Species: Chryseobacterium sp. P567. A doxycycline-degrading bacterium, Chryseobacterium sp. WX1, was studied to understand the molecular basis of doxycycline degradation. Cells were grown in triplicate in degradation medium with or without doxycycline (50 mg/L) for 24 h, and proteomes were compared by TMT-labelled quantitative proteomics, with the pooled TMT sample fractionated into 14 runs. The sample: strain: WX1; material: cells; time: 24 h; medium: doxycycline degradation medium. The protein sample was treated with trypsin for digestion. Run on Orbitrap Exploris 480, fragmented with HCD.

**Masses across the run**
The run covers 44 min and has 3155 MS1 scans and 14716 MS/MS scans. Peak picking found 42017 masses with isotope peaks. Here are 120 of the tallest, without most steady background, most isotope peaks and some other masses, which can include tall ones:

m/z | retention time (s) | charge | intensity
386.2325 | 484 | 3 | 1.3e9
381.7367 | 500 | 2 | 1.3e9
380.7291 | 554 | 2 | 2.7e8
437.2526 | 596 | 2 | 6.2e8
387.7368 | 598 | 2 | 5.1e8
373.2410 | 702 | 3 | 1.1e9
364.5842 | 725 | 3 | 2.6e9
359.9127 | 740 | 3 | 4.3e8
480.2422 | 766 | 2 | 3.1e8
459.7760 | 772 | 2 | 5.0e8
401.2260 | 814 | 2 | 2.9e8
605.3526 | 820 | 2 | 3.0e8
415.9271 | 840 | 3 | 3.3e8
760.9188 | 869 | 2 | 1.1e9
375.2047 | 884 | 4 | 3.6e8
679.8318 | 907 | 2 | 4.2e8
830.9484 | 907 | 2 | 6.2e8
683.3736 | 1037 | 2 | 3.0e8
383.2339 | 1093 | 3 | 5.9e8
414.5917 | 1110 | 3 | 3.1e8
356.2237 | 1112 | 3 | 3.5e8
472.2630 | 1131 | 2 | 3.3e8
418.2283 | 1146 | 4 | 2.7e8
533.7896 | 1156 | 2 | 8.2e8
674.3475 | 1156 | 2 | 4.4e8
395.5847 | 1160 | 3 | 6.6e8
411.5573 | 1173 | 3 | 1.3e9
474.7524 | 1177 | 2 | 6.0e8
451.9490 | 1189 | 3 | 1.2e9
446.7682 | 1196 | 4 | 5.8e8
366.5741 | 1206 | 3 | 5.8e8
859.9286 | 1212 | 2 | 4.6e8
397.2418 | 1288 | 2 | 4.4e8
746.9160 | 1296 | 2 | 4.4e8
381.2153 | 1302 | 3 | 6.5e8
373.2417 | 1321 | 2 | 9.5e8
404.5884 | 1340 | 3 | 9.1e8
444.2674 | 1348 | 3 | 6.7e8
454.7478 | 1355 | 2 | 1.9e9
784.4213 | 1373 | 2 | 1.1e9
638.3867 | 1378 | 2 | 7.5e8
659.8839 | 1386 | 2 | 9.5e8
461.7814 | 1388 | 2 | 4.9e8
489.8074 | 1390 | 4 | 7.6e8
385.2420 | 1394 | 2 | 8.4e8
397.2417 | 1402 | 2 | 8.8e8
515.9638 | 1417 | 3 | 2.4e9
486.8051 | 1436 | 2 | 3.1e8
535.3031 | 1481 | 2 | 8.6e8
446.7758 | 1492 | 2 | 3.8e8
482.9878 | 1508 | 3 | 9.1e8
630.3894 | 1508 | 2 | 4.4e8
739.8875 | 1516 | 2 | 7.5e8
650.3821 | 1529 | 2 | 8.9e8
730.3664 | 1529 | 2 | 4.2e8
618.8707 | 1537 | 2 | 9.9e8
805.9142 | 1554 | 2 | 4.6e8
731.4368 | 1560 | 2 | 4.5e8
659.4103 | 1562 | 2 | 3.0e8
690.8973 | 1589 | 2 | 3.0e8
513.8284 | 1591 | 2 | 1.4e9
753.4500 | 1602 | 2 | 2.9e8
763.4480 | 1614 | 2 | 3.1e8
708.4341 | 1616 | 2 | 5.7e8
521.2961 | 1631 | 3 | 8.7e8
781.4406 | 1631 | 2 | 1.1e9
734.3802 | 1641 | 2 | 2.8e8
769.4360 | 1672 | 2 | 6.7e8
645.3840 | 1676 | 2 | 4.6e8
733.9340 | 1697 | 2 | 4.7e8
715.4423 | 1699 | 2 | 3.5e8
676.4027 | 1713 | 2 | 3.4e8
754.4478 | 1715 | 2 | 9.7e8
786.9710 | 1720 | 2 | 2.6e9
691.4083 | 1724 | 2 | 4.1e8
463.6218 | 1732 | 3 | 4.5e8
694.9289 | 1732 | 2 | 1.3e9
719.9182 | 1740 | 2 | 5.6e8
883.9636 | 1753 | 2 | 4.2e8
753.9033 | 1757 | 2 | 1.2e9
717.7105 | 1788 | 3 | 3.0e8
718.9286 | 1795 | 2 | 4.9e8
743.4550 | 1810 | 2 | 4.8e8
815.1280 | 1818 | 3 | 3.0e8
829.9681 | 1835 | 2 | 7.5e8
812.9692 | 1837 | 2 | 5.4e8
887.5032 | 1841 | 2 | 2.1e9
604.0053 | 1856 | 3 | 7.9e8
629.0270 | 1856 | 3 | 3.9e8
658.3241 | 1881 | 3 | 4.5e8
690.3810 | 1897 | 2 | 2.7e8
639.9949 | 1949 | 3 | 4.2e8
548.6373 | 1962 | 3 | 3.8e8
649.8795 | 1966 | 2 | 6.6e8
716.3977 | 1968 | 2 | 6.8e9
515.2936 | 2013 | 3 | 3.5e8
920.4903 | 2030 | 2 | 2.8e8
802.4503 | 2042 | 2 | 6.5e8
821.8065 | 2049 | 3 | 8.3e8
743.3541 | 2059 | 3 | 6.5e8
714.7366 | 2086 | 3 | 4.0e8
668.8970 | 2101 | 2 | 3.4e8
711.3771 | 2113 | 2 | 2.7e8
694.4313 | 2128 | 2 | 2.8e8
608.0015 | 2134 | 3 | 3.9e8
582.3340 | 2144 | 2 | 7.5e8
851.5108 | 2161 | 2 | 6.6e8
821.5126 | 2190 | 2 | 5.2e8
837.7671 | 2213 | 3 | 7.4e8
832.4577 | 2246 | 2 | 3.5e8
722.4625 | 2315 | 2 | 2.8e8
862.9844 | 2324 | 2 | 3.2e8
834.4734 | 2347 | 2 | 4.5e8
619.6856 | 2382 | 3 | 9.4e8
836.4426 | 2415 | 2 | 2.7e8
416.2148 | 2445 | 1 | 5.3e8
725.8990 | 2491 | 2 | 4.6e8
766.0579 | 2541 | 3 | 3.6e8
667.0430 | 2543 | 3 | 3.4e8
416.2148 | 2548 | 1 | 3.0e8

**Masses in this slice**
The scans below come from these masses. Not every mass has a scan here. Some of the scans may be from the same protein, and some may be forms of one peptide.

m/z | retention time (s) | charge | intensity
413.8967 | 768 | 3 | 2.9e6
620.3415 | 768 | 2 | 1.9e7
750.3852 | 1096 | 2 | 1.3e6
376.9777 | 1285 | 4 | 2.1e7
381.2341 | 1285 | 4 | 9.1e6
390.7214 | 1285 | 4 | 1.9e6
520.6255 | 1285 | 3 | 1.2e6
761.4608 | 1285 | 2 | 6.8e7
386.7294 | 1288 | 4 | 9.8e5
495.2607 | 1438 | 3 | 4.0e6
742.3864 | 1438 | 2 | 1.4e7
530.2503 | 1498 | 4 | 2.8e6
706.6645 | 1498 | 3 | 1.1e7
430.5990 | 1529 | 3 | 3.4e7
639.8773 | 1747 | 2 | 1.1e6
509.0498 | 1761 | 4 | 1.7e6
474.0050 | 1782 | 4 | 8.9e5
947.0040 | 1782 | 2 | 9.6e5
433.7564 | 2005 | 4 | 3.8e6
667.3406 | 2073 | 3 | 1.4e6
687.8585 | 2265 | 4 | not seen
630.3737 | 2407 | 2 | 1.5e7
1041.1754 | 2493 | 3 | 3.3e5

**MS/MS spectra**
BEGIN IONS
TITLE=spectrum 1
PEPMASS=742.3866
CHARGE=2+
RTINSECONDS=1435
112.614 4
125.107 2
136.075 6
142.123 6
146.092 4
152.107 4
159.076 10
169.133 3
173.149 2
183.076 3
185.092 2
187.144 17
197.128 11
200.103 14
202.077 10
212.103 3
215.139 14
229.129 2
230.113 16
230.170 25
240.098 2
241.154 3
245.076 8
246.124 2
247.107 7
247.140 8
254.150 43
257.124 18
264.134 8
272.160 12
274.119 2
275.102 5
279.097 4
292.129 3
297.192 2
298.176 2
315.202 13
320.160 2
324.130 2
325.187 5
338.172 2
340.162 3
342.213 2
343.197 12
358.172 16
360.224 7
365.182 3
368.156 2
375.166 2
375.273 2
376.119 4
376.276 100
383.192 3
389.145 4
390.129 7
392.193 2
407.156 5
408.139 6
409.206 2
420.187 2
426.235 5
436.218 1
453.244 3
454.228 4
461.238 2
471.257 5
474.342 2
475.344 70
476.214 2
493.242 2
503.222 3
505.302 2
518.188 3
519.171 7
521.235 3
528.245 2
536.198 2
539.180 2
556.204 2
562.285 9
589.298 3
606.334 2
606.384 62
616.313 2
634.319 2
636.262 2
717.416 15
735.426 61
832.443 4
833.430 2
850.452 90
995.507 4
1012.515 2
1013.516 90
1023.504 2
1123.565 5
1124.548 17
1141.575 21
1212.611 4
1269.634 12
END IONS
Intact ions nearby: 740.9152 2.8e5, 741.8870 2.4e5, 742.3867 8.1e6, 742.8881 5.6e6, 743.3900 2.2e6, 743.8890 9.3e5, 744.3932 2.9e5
Possible sequences:
1. LTGAQYDEMVK(tmt), 0.99
Matched peaks:
376.276: y1+
1013.516: y6+
850.452: y5+
475.344: y2+
606.384: y3+
735.426: y4+
254.150: b3-H2O+
230.170: intact tag
1141.575: y7+
257.124: internal GAQ
187.144: a2+
1124.548: y7-NH3+
358.172: internal TGAQ
230.113: internal TGA
717.416: y4-H2O+
215.139: b2+
200.103: internal AQ
315.202: a4+
343.197: b4+
1269.634: y9+
272.160: b3+
197.128: b2-H2O+
159.076: internal TG
562.285: y7-H2O++
264.134: internal QY-CO
245.076: internal DE
390.129: internal YDE-H2O
408.139: internal YDE
136.075: imm. Y
1123.565: y7-H2O+
471.257: b5+
325.187: b4-H2O+
407.156: internal QYD
832.443: y5-H2O+
454.228: b5-NH3+
1212.611: y8+
995.507: y6-H2O+
376.119: internal DEM
279.097: internal YD
292.129: internal QY
453.244: b5-H2O+
212.103: internal TGA-H2O
420.187: internal GAQY
539.180: internal YDEM
536.198: internal QYDE
616.313: b6-H2O+
634.319: b6+
833.430: y5-NH3+

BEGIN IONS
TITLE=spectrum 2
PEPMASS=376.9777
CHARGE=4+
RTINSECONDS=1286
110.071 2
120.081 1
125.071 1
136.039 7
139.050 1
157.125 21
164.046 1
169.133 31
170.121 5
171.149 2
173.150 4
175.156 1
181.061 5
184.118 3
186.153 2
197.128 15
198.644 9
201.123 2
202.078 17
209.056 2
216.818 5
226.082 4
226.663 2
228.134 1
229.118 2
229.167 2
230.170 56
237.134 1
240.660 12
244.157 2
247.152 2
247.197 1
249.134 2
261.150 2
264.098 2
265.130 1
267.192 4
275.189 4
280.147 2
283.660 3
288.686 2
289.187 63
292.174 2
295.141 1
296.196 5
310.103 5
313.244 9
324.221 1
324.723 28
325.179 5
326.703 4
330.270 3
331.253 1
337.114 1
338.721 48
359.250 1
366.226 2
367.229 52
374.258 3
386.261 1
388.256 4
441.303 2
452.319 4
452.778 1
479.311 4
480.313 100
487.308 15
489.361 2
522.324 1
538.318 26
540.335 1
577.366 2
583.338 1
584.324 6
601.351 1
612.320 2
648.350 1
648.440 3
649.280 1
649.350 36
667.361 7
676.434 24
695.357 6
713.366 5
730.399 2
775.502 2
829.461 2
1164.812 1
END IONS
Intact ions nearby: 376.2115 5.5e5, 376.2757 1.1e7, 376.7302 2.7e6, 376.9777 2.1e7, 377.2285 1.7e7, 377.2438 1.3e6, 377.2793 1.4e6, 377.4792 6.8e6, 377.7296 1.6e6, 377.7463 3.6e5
Possible sequences:
1. (tmt)-HIPVVENQ(-nh3)K(tmt), 0.55
2. (tmt)-HIPVVEN(-nh3)QK(tmt), 0.20
Matched peaks for the first candidate:
480.313: b2+
289.187: b3++
230.170: intact tag
367.229: b1+
338.721: b4++
169.133: internal PV-CO
676.434: b4+
197.128: internal PV
487.308: y2+
240.660: b2++
584.324: y3-NH3+
713.366: y4-NH3+
296.196: internal PVV
388.256: b5++
226.082: internal NQ(-nh3)
452.319: a2+
648.440: a4+
184.118: b1++
229.118: internal VE
244.157: y2++
829.461: y5+
110.071: imm. H
577.366: b3+
201.123: internal VE-CO
775.502: b5+
730.399: y4+
601.351: y3+
583.338: y3-H2O+
452.778: b6++
359.250: y1-NH3+

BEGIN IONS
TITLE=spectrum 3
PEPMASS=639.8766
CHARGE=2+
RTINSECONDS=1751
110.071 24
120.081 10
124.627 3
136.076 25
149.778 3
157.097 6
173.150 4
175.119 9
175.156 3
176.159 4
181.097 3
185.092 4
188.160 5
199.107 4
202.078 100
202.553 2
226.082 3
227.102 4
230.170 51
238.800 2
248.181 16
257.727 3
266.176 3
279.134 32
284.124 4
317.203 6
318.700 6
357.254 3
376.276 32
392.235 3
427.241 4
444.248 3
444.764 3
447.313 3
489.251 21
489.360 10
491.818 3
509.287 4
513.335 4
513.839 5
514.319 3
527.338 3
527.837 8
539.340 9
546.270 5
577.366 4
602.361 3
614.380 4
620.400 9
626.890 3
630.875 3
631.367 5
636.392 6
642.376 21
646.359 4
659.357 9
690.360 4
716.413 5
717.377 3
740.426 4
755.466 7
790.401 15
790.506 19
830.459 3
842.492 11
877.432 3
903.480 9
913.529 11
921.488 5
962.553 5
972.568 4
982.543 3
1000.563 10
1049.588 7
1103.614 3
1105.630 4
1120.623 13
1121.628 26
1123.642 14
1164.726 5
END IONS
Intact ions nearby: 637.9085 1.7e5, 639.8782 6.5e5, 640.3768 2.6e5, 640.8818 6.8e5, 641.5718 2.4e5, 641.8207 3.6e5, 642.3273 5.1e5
Possible sequences:
1. (tmt)-SGDGLMLK(tmt), 0.99
Matched peaks:
230.170: intact tag
376.276: y1+
489.251: b3+
790.506: y5+
790.401: b6+
489.360: y2+
903.480: b7+
659.357: b5+
620.400: y3+
317.203: b1+
962.553: y7+
631.367: prec-NH3++
546.270: b4+
630.875: prec-H2O++

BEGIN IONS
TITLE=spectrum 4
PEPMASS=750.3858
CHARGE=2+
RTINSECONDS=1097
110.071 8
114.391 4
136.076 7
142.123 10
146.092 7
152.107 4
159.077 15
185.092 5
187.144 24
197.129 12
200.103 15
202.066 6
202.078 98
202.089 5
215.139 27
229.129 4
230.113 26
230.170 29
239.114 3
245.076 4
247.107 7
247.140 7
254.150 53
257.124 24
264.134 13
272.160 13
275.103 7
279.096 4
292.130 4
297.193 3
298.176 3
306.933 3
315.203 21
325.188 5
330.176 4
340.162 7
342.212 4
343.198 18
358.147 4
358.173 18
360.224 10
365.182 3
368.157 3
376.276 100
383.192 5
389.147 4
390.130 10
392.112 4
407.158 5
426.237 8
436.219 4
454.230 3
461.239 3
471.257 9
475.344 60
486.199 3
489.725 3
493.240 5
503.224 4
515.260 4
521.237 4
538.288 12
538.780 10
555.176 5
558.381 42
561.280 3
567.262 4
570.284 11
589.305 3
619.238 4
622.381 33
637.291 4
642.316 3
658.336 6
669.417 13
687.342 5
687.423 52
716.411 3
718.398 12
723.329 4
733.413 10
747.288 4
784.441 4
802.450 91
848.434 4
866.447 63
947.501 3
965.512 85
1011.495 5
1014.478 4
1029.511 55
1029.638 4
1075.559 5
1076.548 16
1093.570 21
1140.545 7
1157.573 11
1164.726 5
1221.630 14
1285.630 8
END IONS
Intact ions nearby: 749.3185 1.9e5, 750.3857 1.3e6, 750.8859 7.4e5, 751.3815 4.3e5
Against scan 1, the neutral mass is about 16.00 Da heavier. The peaks in common include scan 1's b2+, b3+, b4+, b5+, y1+ and y2+. Shifted by that mass: that scan's y3+ to 622.381, y5+ to 866.447, y6+ to 1029.511, y7+ to 1157.573, y9+ to 1285.630.
Possible sequences:
1. LTGAQYDEM(ox)VK(tmt), 0.99
Matched peaks:
376.276: y1+
802.450: y5-CH4SO+
965.512: y6-CH4SO+
866.447: y5+
475.344: y2+
1029.511: y6+
254.150: b3-H2O+
687.423: y4-CH4SO+
558.381: y3-CH4SO+
622.381: y3+
230.170: intact tag
215.139: b2+
230.113: internal TGA
187.144: a2+
257.124: internal GAQ
1093.570: y7-CH4SO+
315.203: a4+
358.173: internal TGAQ
343.198: b4+
1221.630: y9-CH4SO+
272.160: b3+
197.129: b2-H2O+
1157.573: y7+
570.284: y7-H2O++
733.413: y4-H2O+
471.257: b5+
1285.630: y9+
136.076: imm. Y
1140.545: y7-NH3+
555.176: internal YDEM(ox)
407.158: internal QYD
1011.495: y6-H2O+
325.188: b4-H2O+
392.112: internal DEM(ox)
515.260: y6++
848.434: y5-H2O+
454.230: b5-NH3+

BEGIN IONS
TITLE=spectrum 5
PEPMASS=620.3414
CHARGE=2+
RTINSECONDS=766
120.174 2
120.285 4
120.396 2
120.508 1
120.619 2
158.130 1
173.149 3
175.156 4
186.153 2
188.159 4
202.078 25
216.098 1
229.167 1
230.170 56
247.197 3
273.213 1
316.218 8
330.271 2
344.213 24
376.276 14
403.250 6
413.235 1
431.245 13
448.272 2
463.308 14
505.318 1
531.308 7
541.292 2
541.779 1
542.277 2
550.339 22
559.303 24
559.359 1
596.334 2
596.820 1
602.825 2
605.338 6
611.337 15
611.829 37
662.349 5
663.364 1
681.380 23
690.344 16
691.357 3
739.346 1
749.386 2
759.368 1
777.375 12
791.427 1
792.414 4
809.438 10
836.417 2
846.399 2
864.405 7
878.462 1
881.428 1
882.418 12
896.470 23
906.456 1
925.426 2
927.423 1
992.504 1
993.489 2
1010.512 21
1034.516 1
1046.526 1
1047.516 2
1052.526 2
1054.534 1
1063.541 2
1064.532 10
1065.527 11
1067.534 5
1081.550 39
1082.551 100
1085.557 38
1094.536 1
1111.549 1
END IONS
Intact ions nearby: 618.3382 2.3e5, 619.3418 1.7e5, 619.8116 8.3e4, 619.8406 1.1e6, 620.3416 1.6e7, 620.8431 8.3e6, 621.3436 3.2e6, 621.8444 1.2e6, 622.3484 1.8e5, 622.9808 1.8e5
Possible sequences:
1. (tmt)-NSQMSSK(tmt), 0.99
Matched peaks:
230.170: intact tag
611.829: prec-NH3++
344.213: b1+
559.303: b3+
681.380: y4+
896.470: y6+
550.339: y3+
690.344: b4+
611.337: prec-H2O++
463.308: y2+
376.276: y1+
431.245: b2+
777.375: b5+
809.438: y5+
316.218: a1+
531.308: a3+
864.405: b6+
403.250: a2+
662.349: a4+
792.414: y5-NH3+
749.386: a5+
541.292: b3-H2O+
836.417: a6+
846.399: b6-H2O+
542.277: b3-NH3+
791.427: y5-H2O+
216.098: internal SQ
759.368: b5-H2O+
413.235: b2-H2O+
663.364: y4-H2O+
878.462: y6-H2O+

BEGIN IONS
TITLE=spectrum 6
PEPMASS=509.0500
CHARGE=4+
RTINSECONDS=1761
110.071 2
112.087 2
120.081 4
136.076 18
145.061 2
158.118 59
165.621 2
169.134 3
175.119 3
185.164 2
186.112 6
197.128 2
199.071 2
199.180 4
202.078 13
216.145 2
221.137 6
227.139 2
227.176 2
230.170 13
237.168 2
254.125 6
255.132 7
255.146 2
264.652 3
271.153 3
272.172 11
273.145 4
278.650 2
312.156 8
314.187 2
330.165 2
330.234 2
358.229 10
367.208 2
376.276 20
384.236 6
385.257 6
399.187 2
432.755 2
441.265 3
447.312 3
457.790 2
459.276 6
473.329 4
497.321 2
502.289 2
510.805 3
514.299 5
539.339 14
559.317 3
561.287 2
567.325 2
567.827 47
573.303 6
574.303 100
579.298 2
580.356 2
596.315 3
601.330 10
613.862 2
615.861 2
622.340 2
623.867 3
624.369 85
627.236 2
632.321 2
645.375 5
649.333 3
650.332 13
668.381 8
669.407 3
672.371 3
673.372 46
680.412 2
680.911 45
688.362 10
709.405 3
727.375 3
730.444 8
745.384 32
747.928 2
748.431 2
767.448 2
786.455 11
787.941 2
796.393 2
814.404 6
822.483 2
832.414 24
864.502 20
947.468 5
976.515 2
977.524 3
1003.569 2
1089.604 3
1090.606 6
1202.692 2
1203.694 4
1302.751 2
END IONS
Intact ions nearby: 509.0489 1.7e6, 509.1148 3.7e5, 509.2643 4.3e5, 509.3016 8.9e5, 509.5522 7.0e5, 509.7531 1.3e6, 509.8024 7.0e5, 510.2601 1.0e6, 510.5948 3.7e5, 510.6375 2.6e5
Possible sequences:
1. (tmt)-QTDVLLNRPVEYK(tmt), 0.99
Matched peaks:
574.303: b3+
624.369: y8++
567.827: y7++
673.372: b4+
680.911: y9++
376.276: y1+
864.502: y5+
136.076: imm. Y
539.339: y2+
230.170: intact tag
786.455: b5+
358.229: b1+
730.444: y10++
668.381: y3+
384.236: internal LNR
459.276: b2+
645.375: a4+
199.180: internal LL-CO
441.265: b2-H2O+
510.805: y6++
271.153: internal NR
169.134: internal PV-CO
615.861: y8-NH3++
197.128: internal PV
112.087: imm. R-NH3
767.448: y4+
497.321: internal LLNR
330.234: a1+
748.431: b11++ iso1
227.176: internal LL
747.928: b11++
1003.569: y6-NH3+
502.289: y6-NH3++
432.755: y5++

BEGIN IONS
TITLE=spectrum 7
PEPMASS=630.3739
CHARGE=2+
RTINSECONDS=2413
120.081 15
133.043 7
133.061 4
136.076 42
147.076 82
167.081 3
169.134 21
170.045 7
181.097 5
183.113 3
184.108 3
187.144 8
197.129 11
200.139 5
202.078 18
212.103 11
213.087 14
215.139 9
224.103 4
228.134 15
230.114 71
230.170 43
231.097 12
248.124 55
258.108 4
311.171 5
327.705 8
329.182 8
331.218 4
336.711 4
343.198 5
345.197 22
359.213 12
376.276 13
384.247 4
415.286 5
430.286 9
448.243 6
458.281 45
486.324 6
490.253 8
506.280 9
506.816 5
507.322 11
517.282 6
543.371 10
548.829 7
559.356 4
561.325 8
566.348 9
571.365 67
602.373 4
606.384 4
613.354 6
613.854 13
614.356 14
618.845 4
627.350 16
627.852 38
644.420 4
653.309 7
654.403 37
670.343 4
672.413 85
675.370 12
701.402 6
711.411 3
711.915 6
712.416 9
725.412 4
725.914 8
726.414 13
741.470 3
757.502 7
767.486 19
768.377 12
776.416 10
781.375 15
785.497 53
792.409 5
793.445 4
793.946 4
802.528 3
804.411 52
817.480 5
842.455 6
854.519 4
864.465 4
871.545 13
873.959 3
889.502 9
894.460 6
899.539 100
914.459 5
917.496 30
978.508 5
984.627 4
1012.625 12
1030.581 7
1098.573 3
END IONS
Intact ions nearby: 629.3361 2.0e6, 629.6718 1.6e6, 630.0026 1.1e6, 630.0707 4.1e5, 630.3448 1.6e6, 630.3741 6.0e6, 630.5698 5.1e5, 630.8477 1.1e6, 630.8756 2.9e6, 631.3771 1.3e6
Possible sequences:
1. (tmt)-DLITLNLTQ, 0.99
Matched peaks:
899.539: b6+
672.413: b4+
147.076: y1+
230.114: y2-H2O+
571.365: b3+
248.124: y2+
785.497: b5+
458.281: b2+
230.170: intact tag
654.403: b4-H2O+
345.197: b1+
767.486: b5-H2O+
228.134: internal LN
871.545: a6+
231.097: y2-NH3+
1012.625: b7+
197.129: internal IT-H2O
543.371: a3+
215.139: internal IT
430.286: a2+
329.182: internal TLN
187.144: internal IT-CO
757.502: a5+
343.198: y3-H2O+
200.139: internal LN-CO
311.171: internal TLN-H2O
644.420: a4+
984.627: a7+

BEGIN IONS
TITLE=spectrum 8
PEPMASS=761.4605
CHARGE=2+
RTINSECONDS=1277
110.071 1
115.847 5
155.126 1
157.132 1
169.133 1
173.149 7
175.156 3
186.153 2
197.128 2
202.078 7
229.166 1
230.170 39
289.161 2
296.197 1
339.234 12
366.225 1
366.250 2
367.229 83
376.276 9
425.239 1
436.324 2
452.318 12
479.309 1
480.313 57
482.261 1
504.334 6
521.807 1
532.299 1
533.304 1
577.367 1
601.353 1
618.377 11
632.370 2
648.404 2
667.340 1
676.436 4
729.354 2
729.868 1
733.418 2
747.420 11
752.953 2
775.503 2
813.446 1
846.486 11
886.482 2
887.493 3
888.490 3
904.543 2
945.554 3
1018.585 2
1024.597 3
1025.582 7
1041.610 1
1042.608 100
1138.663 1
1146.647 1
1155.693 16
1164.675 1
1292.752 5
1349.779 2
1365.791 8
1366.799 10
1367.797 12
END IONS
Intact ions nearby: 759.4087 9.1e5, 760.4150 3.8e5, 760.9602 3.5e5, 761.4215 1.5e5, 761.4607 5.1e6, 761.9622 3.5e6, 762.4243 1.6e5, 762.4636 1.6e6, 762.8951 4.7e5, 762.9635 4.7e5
Possible sequences:
1. (tmt)-HIPVVENQK(tmt), 0.99
Matched peaks:
1042.608: y7+
367.229: b1+
480.313: b2+
230.170: intact tag
1155.693: y8+
452.318: a2+
339.234: a1+
846.486: y5+
747.420: y4+
618.377: y3+
376.276: y1+
1025.582: y7-NH3+
504.334: y2+
676.436: b4+
945.554: y6+
1024.597: y7-H2O+
752.953: prec-NH3++
197.128: internal PV
775.503: b5+
904.543: b6+
1018.585: b7+
521.807: y7++
169.133: internal PV-CO
577.367: b3+
110.071: imm. H
601.353: y3-NH3+
1138.663: y8-NH3+
1146.647: b8+
667.340: internal PVVENQ
425.239: internal PVVE
296.197: internal PVV

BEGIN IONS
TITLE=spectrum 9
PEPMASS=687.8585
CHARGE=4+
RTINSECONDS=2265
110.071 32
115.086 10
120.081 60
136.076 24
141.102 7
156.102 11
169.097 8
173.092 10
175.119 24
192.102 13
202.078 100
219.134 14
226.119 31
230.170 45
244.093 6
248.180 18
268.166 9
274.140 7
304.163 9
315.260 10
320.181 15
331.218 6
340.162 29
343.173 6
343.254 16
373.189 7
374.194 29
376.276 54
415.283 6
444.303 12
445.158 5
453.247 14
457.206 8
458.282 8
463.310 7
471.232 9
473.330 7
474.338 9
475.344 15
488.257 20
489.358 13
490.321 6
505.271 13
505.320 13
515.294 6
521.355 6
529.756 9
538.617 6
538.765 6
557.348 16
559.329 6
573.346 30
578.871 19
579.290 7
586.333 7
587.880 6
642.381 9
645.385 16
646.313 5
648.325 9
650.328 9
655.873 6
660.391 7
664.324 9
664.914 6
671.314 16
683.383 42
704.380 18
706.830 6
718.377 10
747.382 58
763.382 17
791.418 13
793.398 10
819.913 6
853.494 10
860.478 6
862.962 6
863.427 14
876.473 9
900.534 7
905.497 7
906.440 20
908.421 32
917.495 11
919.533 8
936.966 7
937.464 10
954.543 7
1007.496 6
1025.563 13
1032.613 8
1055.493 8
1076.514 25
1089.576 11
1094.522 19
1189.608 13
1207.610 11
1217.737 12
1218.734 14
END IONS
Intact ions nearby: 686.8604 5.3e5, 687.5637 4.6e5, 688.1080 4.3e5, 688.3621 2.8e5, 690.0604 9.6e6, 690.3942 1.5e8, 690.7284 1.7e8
Possible sequences:
1. (tmt)-TIEMSDTSLPQNITAGLPAAM(ox)VSR, 0.99
Matched peaks:
747.382: y7+
230.170: intact tag
683.383: y7-CH4SO+
573.346: b3+
374.194: y7++
340.162: internal PQN
1076.514: b8-H2O+
175.119: y1+
906.440: b6+
1094.522: b8+
704.380: b4+
453.247: internal LPQN
791.418: b5+
1189.608: b9-H2O+
444.303: b2+
1089.576: y11+
1207.610: b9+
917.495: y9+
853.494: y9-CH4SO+
650.328: y6+
268.166: internal GLP
579.290: y5+
586.333: y6-CH4SO+
515.294: y5-CH4SO+
331.218: b1+
860.478: y8+
1007.496: b7+
862.962: y17-NH3++

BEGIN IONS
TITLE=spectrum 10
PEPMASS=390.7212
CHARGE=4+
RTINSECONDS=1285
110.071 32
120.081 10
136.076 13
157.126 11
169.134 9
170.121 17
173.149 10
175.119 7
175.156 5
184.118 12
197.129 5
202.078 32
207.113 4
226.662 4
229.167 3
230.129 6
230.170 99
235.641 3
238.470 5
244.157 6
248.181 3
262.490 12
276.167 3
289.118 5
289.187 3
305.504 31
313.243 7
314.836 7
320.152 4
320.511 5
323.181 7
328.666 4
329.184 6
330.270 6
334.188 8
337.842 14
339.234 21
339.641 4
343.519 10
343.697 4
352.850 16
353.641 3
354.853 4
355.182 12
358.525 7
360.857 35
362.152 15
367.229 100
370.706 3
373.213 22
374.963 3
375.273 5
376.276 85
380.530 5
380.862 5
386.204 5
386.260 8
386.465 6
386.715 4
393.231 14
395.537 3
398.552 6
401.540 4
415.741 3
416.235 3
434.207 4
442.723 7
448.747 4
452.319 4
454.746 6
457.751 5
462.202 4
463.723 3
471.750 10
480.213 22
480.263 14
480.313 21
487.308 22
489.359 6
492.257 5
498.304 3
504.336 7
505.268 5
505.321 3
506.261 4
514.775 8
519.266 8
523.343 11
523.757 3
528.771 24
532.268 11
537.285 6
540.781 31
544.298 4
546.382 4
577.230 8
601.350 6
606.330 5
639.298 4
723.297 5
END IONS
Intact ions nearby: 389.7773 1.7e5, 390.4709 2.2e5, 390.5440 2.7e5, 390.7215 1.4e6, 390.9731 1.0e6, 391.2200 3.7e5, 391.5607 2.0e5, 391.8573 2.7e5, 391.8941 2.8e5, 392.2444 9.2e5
Relative to scan 8, the neutral mass is about 37.95 Da heavier. Recurring here: scan 8's b1+, b2+, y1+ and y2+. Shifted by that mass, divided by the ion's charge: scan 8's y7++ to 540.781.
Possible sequences:
1. (tmt)-HIPVVENQK(tmt) + a calcium ion in place of two protons (+37.947 Da) (site open), 0.90
Matched peaks:
367.229: b1+
230.170: intact tag
376.276: y1+
110.071: imm. H
540.781: y7++
528.771: b7++
487.308: y2-NH3+
339.234: a1+
480.313: b2+
184.118: b1++
532.268: y7-NH3++
471.750: b6++
577.230: internal PVVE(ca)N
442.723: y5++
504.336: y2+
244.157: y2-NH3++
386.465: prec-NH3++++
601.350: y3-NH3+
492.257: y6++
386.715: prec-NH3++++ iso1
434.207: y5-NH3++
452.319: a2+
289.187: b3++

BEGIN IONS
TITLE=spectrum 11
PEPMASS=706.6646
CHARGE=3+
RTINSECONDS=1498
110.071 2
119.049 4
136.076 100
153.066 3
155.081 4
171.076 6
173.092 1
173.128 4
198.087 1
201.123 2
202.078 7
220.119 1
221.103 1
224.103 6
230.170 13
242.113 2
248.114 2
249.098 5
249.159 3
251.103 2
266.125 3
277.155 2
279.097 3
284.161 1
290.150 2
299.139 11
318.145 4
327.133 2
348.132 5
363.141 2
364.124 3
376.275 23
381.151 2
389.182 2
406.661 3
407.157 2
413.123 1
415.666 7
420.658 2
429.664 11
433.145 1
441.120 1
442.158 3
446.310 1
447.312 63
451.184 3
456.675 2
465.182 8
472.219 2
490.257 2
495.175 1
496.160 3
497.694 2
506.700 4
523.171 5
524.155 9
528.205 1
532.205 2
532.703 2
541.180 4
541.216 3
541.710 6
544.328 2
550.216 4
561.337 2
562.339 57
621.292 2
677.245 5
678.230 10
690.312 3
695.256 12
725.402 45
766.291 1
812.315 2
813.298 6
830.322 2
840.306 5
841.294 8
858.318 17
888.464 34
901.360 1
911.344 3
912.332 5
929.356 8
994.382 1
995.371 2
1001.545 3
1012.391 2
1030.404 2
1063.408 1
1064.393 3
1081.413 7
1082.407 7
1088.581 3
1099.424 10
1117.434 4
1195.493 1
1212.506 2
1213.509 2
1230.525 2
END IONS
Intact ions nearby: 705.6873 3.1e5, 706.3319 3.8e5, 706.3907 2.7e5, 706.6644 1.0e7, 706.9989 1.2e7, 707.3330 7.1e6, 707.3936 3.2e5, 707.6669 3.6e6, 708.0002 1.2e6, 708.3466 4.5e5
Possible sequences:
1. QHDC(cam)PGYATSIYYDAK(tmt), 0.99
Matched peaks:
136.076: imm. Y
447.312: y2+
562.339: y3+
725.402: y4+
888.464: y5+
376.275: y1+
858.318: b7+
230.170: intact tag
695.256: b6+
429.664: b7++
299.139: internal YY-CO
678.230: b6-NH3+
1099.424: b10-H2O+
524.155: b4-NH3+
465.182: b8++
929.356: b8+
841.294: b7-NH3+
840.306: b7-H2O+
677.245: b6-H2O+
348.132: b6++
249.098: b2-NH3+
912.332: b8-NH3+
523.171: b4-H2O+
155.081: internal PG
318.145: internal PGY
506.700: b9-H2O++
541.180: b4+
173.128: internal SI-CO
1117.434: b10+
550.216: b10-H2O++
364.124: b3-NH3+
1001.545: y6+
911.344: b8-H2O+
279.097: internal YD
442.158: internal YYD
249.159: internal IY-CO
266.125: b2+
1088.581: y7+
381.151: b3+
363.141: b3-H2O+
248.114: b2-H2O+
1230.525: b11+
327.133: internal YY
830.322: a7+
1213.509: b11-H2O+ iso1
544.328: y3-H2O+
1012.391: b9-H2O+
1212.506: b11-H2O+
251.103: internal YD-CO
110.071: imm. H
420.658: b7-H2O++
389.182: internal PGYA
201.123: internal SI
277.155: internal IY
1030.404: b9+
413.123: internal HDC(cam)
173.092: internal AT
901.360: a8+

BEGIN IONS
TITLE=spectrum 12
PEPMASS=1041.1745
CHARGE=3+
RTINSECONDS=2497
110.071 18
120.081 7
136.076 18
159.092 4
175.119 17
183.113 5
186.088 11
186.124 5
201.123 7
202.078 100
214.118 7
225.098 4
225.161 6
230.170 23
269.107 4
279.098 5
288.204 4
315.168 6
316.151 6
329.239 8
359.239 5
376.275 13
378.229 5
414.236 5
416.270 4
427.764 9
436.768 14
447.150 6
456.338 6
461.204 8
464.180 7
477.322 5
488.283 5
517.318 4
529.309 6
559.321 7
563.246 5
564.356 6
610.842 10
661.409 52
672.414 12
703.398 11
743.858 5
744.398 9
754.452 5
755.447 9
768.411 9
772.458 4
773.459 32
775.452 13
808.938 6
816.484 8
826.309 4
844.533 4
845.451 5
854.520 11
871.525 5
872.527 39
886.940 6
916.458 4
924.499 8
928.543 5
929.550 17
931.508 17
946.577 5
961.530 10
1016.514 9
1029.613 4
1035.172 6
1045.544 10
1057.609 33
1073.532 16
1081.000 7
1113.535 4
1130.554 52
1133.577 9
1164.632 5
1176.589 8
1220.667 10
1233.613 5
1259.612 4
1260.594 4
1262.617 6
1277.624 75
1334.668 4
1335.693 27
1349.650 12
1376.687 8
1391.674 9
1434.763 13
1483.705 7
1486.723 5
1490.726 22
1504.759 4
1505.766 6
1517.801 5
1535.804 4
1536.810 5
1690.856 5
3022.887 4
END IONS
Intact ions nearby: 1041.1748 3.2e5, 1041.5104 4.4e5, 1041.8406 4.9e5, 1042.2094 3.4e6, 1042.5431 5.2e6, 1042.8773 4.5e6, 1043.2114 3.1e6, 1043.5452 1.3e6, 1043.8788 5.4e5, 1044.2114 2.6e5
Possible sequences: no confident match

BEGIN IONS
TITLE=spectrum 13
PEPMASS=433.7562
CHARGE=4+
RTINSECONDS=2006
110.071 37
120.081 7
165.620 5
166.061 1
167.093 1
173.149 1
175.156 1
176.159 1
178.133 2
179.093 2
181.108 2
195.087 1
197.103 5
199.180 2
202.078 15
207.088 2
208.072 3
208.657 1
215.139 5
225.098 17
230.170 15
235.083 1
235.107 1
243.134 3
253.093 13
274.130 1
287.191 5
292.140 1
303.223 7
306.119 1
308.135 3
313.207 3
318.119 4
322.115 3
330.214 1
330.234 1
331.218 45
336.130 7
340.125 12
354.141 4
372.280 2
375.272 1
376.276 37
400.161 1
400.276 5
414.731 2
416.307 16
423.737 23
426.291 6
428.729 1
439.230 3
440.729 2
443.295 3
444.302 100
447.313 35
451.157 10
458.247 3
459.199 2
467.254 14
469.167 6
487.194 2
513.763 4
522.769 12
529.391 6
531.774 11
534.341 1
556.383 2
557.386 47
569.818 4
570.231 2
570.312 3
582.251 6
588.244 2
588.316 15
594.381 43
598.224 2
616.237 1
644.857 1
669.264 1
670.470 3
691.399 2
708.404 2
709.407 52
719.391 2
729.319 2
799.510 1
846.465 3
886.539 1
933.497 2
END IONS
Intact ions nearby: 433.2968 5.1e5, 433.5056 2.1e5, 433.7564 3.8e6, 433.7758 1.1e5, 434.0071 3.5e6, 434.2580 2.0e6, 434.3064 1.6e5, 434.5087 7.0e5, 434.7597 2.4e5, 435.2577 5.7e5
Possible sequences:
1. (tmt)-TLLLESHDFAK(tmt), 0.99
Matched peaks:
444.302: b2+
709.407: y4+
557.386: b3+
331.218: b1+
594.381: y3+
110.071: imm. H
376.276: y1+
447.313: y2+
423.737: y5++
225.098: internal SH
416.307: a2+
230.170: intact tag
588.316: y8++
467.254: y6++
253.093: internal HD
340.125: internal SHD
522.769: y7-H2O++
531.774: y7++
336.130: internal ESH-H2O
120.081: imm. F
303.223: a1+
426.291: b2-H2O+
529.391: a3+
469.167: internal ESHD
215.139: internal LE-CO
197.103: internal SH-CO
569.818: b8++
354.141: internal ESH
670.470: b4+
846.465: y5+
458.247: y6-H2O++
243.134: internal LE
322.115: internal SHD-H2O
691.399: y4-H2O+
933.497: y6+
207.088: internal SH-H2O
487.194: internal SHDF
414.731: y5-H2O++
400.161: internal HDF
644.857: y9++
799.510: b5+
886.539: b6+

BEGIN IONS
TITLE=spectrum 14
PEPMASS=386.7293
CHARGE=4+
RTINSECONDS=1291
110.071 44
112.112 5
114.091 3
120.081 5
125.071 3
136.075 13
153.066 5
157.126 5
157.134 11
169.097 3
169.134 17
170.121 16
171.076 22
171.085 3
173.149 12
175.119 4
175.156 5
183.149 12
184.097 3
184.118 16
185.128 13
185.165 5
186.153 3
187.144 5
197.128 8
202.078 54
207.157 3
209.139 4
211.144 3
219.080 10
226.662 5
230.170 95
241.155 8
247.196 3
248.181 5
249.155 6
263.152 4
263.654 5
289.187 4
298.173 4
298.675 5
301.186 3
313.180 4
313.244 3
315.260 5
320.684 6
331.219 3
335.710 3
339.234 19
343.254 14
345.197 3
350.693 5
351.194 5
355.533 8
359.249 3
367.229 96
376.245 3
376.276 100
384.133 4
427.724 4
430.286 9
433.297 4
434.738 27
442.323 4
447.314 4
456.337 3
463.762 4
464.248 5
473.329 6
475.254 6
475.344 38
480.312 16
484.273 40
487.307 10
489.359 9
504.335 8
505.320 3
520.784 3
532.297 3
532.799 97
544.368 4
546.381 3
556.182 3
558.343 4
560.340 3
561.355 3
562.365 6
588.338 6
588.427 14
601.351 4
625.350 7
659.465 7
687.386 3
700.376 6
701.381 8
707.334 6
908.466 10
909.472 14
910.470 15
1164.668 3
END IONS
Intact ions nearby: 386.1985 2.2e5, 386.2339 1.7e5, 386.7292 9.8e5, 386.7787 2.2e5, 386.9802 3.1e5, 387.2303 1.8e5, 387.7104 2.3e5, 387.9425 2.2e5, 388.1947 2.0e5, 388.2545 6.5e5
Compared with scan 8, the neutral mass is about 21.98 Da heavier. Recurring here: scan 8's b1+, b2+, y1+ and y2+. Shifted by that mass, divided by the ion's charge: scan 8's y7++ to 532.799.
Possible sequences:
1. (tmt)-HIPVVENQK(tmt) with a sodium ion in place of a proton (+21.982 Da); the site is not settled, 0.90
Matched peaks:
376.276: y1+
532.799: y7++
367.229: b1+
230.170: intact tag
110.071: imm. H
484.273: y6++
434.738: y5++
339.234: a1+
169.134: internal PV-CO
184.118: b1++
480.312: b2+
183.149: internal IP-CO
487.307: y2-NH3+
197.128: internal PV
504.335: y2+
601.351: y3-NH3+
463.762: b6++
289.187: b3++
211.144: internal IP
520.784: b7++
359.249: y1-NH3+

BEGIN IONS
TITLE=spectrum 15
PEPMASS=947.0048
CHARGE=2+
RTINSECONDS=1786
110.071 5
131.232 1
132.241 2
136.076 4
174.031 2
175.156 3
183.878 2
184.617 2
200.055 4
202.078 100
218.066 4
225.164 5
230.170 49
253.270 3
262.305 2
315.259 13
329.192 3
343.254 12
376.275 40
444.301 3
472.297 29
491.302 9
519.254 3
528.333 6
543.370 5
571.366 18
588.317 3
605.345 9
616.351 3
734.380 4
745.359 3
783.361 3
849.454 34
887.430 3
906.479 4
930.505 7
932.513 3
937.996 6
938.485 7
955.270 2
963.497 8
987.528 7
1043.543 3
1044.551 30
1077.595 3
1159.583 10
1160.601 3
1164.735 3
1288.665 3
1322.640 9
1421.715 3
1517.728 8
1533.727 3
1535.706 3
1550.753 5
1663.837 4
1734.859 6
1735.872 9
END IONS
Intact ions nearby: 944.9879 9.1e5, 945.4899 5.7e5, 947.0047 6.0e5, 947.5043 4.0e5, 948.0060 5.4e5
Possible sequences:
1. (tmt)-IEVYDGGPVENDK(tmt), 0.99
Matched peaks:
230.170: intact tag
376.275: y1+
849.454: b5+
1044.551: y8+
472.297: b2+
571.366: b3+
315.259: a1+
343.254: b1+
1159.583: y9+
605.345: y3+
1322.640: y10+
491.302: y2+
1517.728: b12+
963.497: b7+
938.485: prec-NH3++
930.505: y6+
987.528: y7+
937.996: prec-H2O++
543.370: a3+
1550.753: y12+
906.479: b6+
734.380: y4+
136.076: imm. Y
1421.715: y11+
1288.665: b10+
444.301: a2+
588.317: y3-NH3+
1533.727: y12-NH3+

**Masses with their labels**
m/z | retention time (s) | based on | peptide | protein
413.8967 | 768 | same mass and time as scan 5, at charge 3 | (tmt)-NSQMSSK(tmt) | YqgE/AlgH family protein (A0A411DJX5)
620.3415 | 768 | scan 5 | (tmt)-NSQMSSK(tmt) | YqgE/AlgH family protein (A0A411DJX5)
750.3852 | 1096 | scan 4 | LTGAQYDEM(ox)VK(tmt) | Uncharacterized protein (A0A411DQ99)
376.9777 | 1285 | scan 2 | (tmt)-HIPVVENQ(-nh3)K(tmt) (uncertain) | CBS domain-containing protein (A0A411DHM5), if the peptide is right
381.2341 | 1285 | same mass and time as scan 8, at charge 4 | (tmt)-HIPVVENQK(tmt) | CBS domain-containing protein (A0A411DHM5)
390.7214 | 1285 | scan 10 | (tmt)-HIPVVENQK(tmt) + a calcium ion in place of two protons (+37.947 Da) (site open) | CBS domain-containing protein (A0A411DHM5)
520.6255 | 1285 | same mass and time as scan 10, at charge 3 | (tmt)-HIPVVENQK(tmt) + a calcium ion in place of two protons (+37.947 Da) (site open) | CBS domain-containing protein (A0A411DHM5)
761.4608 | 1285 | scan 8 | (tmt)-HIPVVENQK(tmt) | CBS domain-containing protein (A0A411DHM5)
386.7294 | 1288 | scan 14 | (tmt)-HIPVVENQK(tmt) with a sodium ion in place of a proton (+21.982 Da) (unlocalised) | CBS domain-containing protein (A0A411DHM5)
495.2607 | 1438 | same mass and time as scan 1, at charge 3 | LTGAQYDEMVK(tmt) | Uncharacterized protein (A0A411DQ99)
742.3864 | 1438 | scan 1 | LTGAQYDEMVK(tmt) | Uncharacterized protein (A0A411DQ99)
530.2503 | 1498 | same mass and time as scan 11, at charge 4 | QHDC(cam)PGYATSIYYDAK(tmt) | Uncharacterized protein (A0A411DQ99)
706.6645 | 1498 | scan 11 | QHDC(cam)PGYATSIYYDAK(tmt) | Uncharacterized protein (A0A411DQ99)
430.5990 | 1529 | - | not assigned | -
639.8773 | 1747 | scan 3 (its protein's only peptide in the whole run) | (tmt)-SGDGLMLK(tmt) | Polyprenyl synthetase family protein (A0A411DR19) (rests on one peptide)
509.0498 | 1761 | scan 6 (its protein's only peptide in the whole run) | (tmt)-QTDVLLNRPVEYK(tmt) | Bacteroides conjugative transposon TraK protein (A0A1N7QJ05) (rests on one peptide)
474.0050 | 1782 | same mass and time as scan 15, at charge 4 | (tmt)-IEVYDGGPVENDK(tmt) | YqgE/AlgH family protein (A0A411DJX5)
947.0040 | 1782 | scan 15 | (tmt)-IEVYDGGPVENDK(tmt) | YqgE/AlgH family protein (A0A411DJX5)
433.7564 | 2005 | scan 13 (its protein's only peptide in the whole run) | (tmt)-TLLLESHDFAK(tmt) | Glycerol-3-phosphate dehydrogenase/oxidase (A0A411DNH3) (rests on one peptide)
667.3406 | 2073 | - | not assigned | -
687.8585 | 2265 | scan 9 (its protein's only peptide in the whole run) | (tmt)-TIEMSDTSLPQNITAGLPAAM(ox)VSR | Efflux transporter outer membrane subunit (A0A411DKA8) (rests on one peptide)
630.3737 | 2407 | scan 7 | (tmt)-DLITLNLTQ | CBS domain-containing protein (A0A411DHM5)
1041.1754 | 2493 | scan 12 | not assigned | -

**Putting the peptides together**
- Scans 1, 4 and 11: 2 peptides of Uncharacterized protein (EU348_15490, A0A411DQ99, Chryseobacterium indologenes). These scans cover residues 90-100 and 122-137 of its 169 residues.
- Scans 5 and 15: 2 peptides of YqgE/AlgH family protein (EU348_05470, A0A411DJX5, Chryseobacterium indologenes). These scans cover residues 45-51 and 60-72 of its 182 residues.
- Scans 7, 8, 10 and 14: 2 peptides of CBS domain-containing protein (EU348_01205, A0A411DHM5, Chryseobacterium indologenes). These scans cover residues 14-22 and 38-46 of its 142 residues. Scan 2 may belong here too.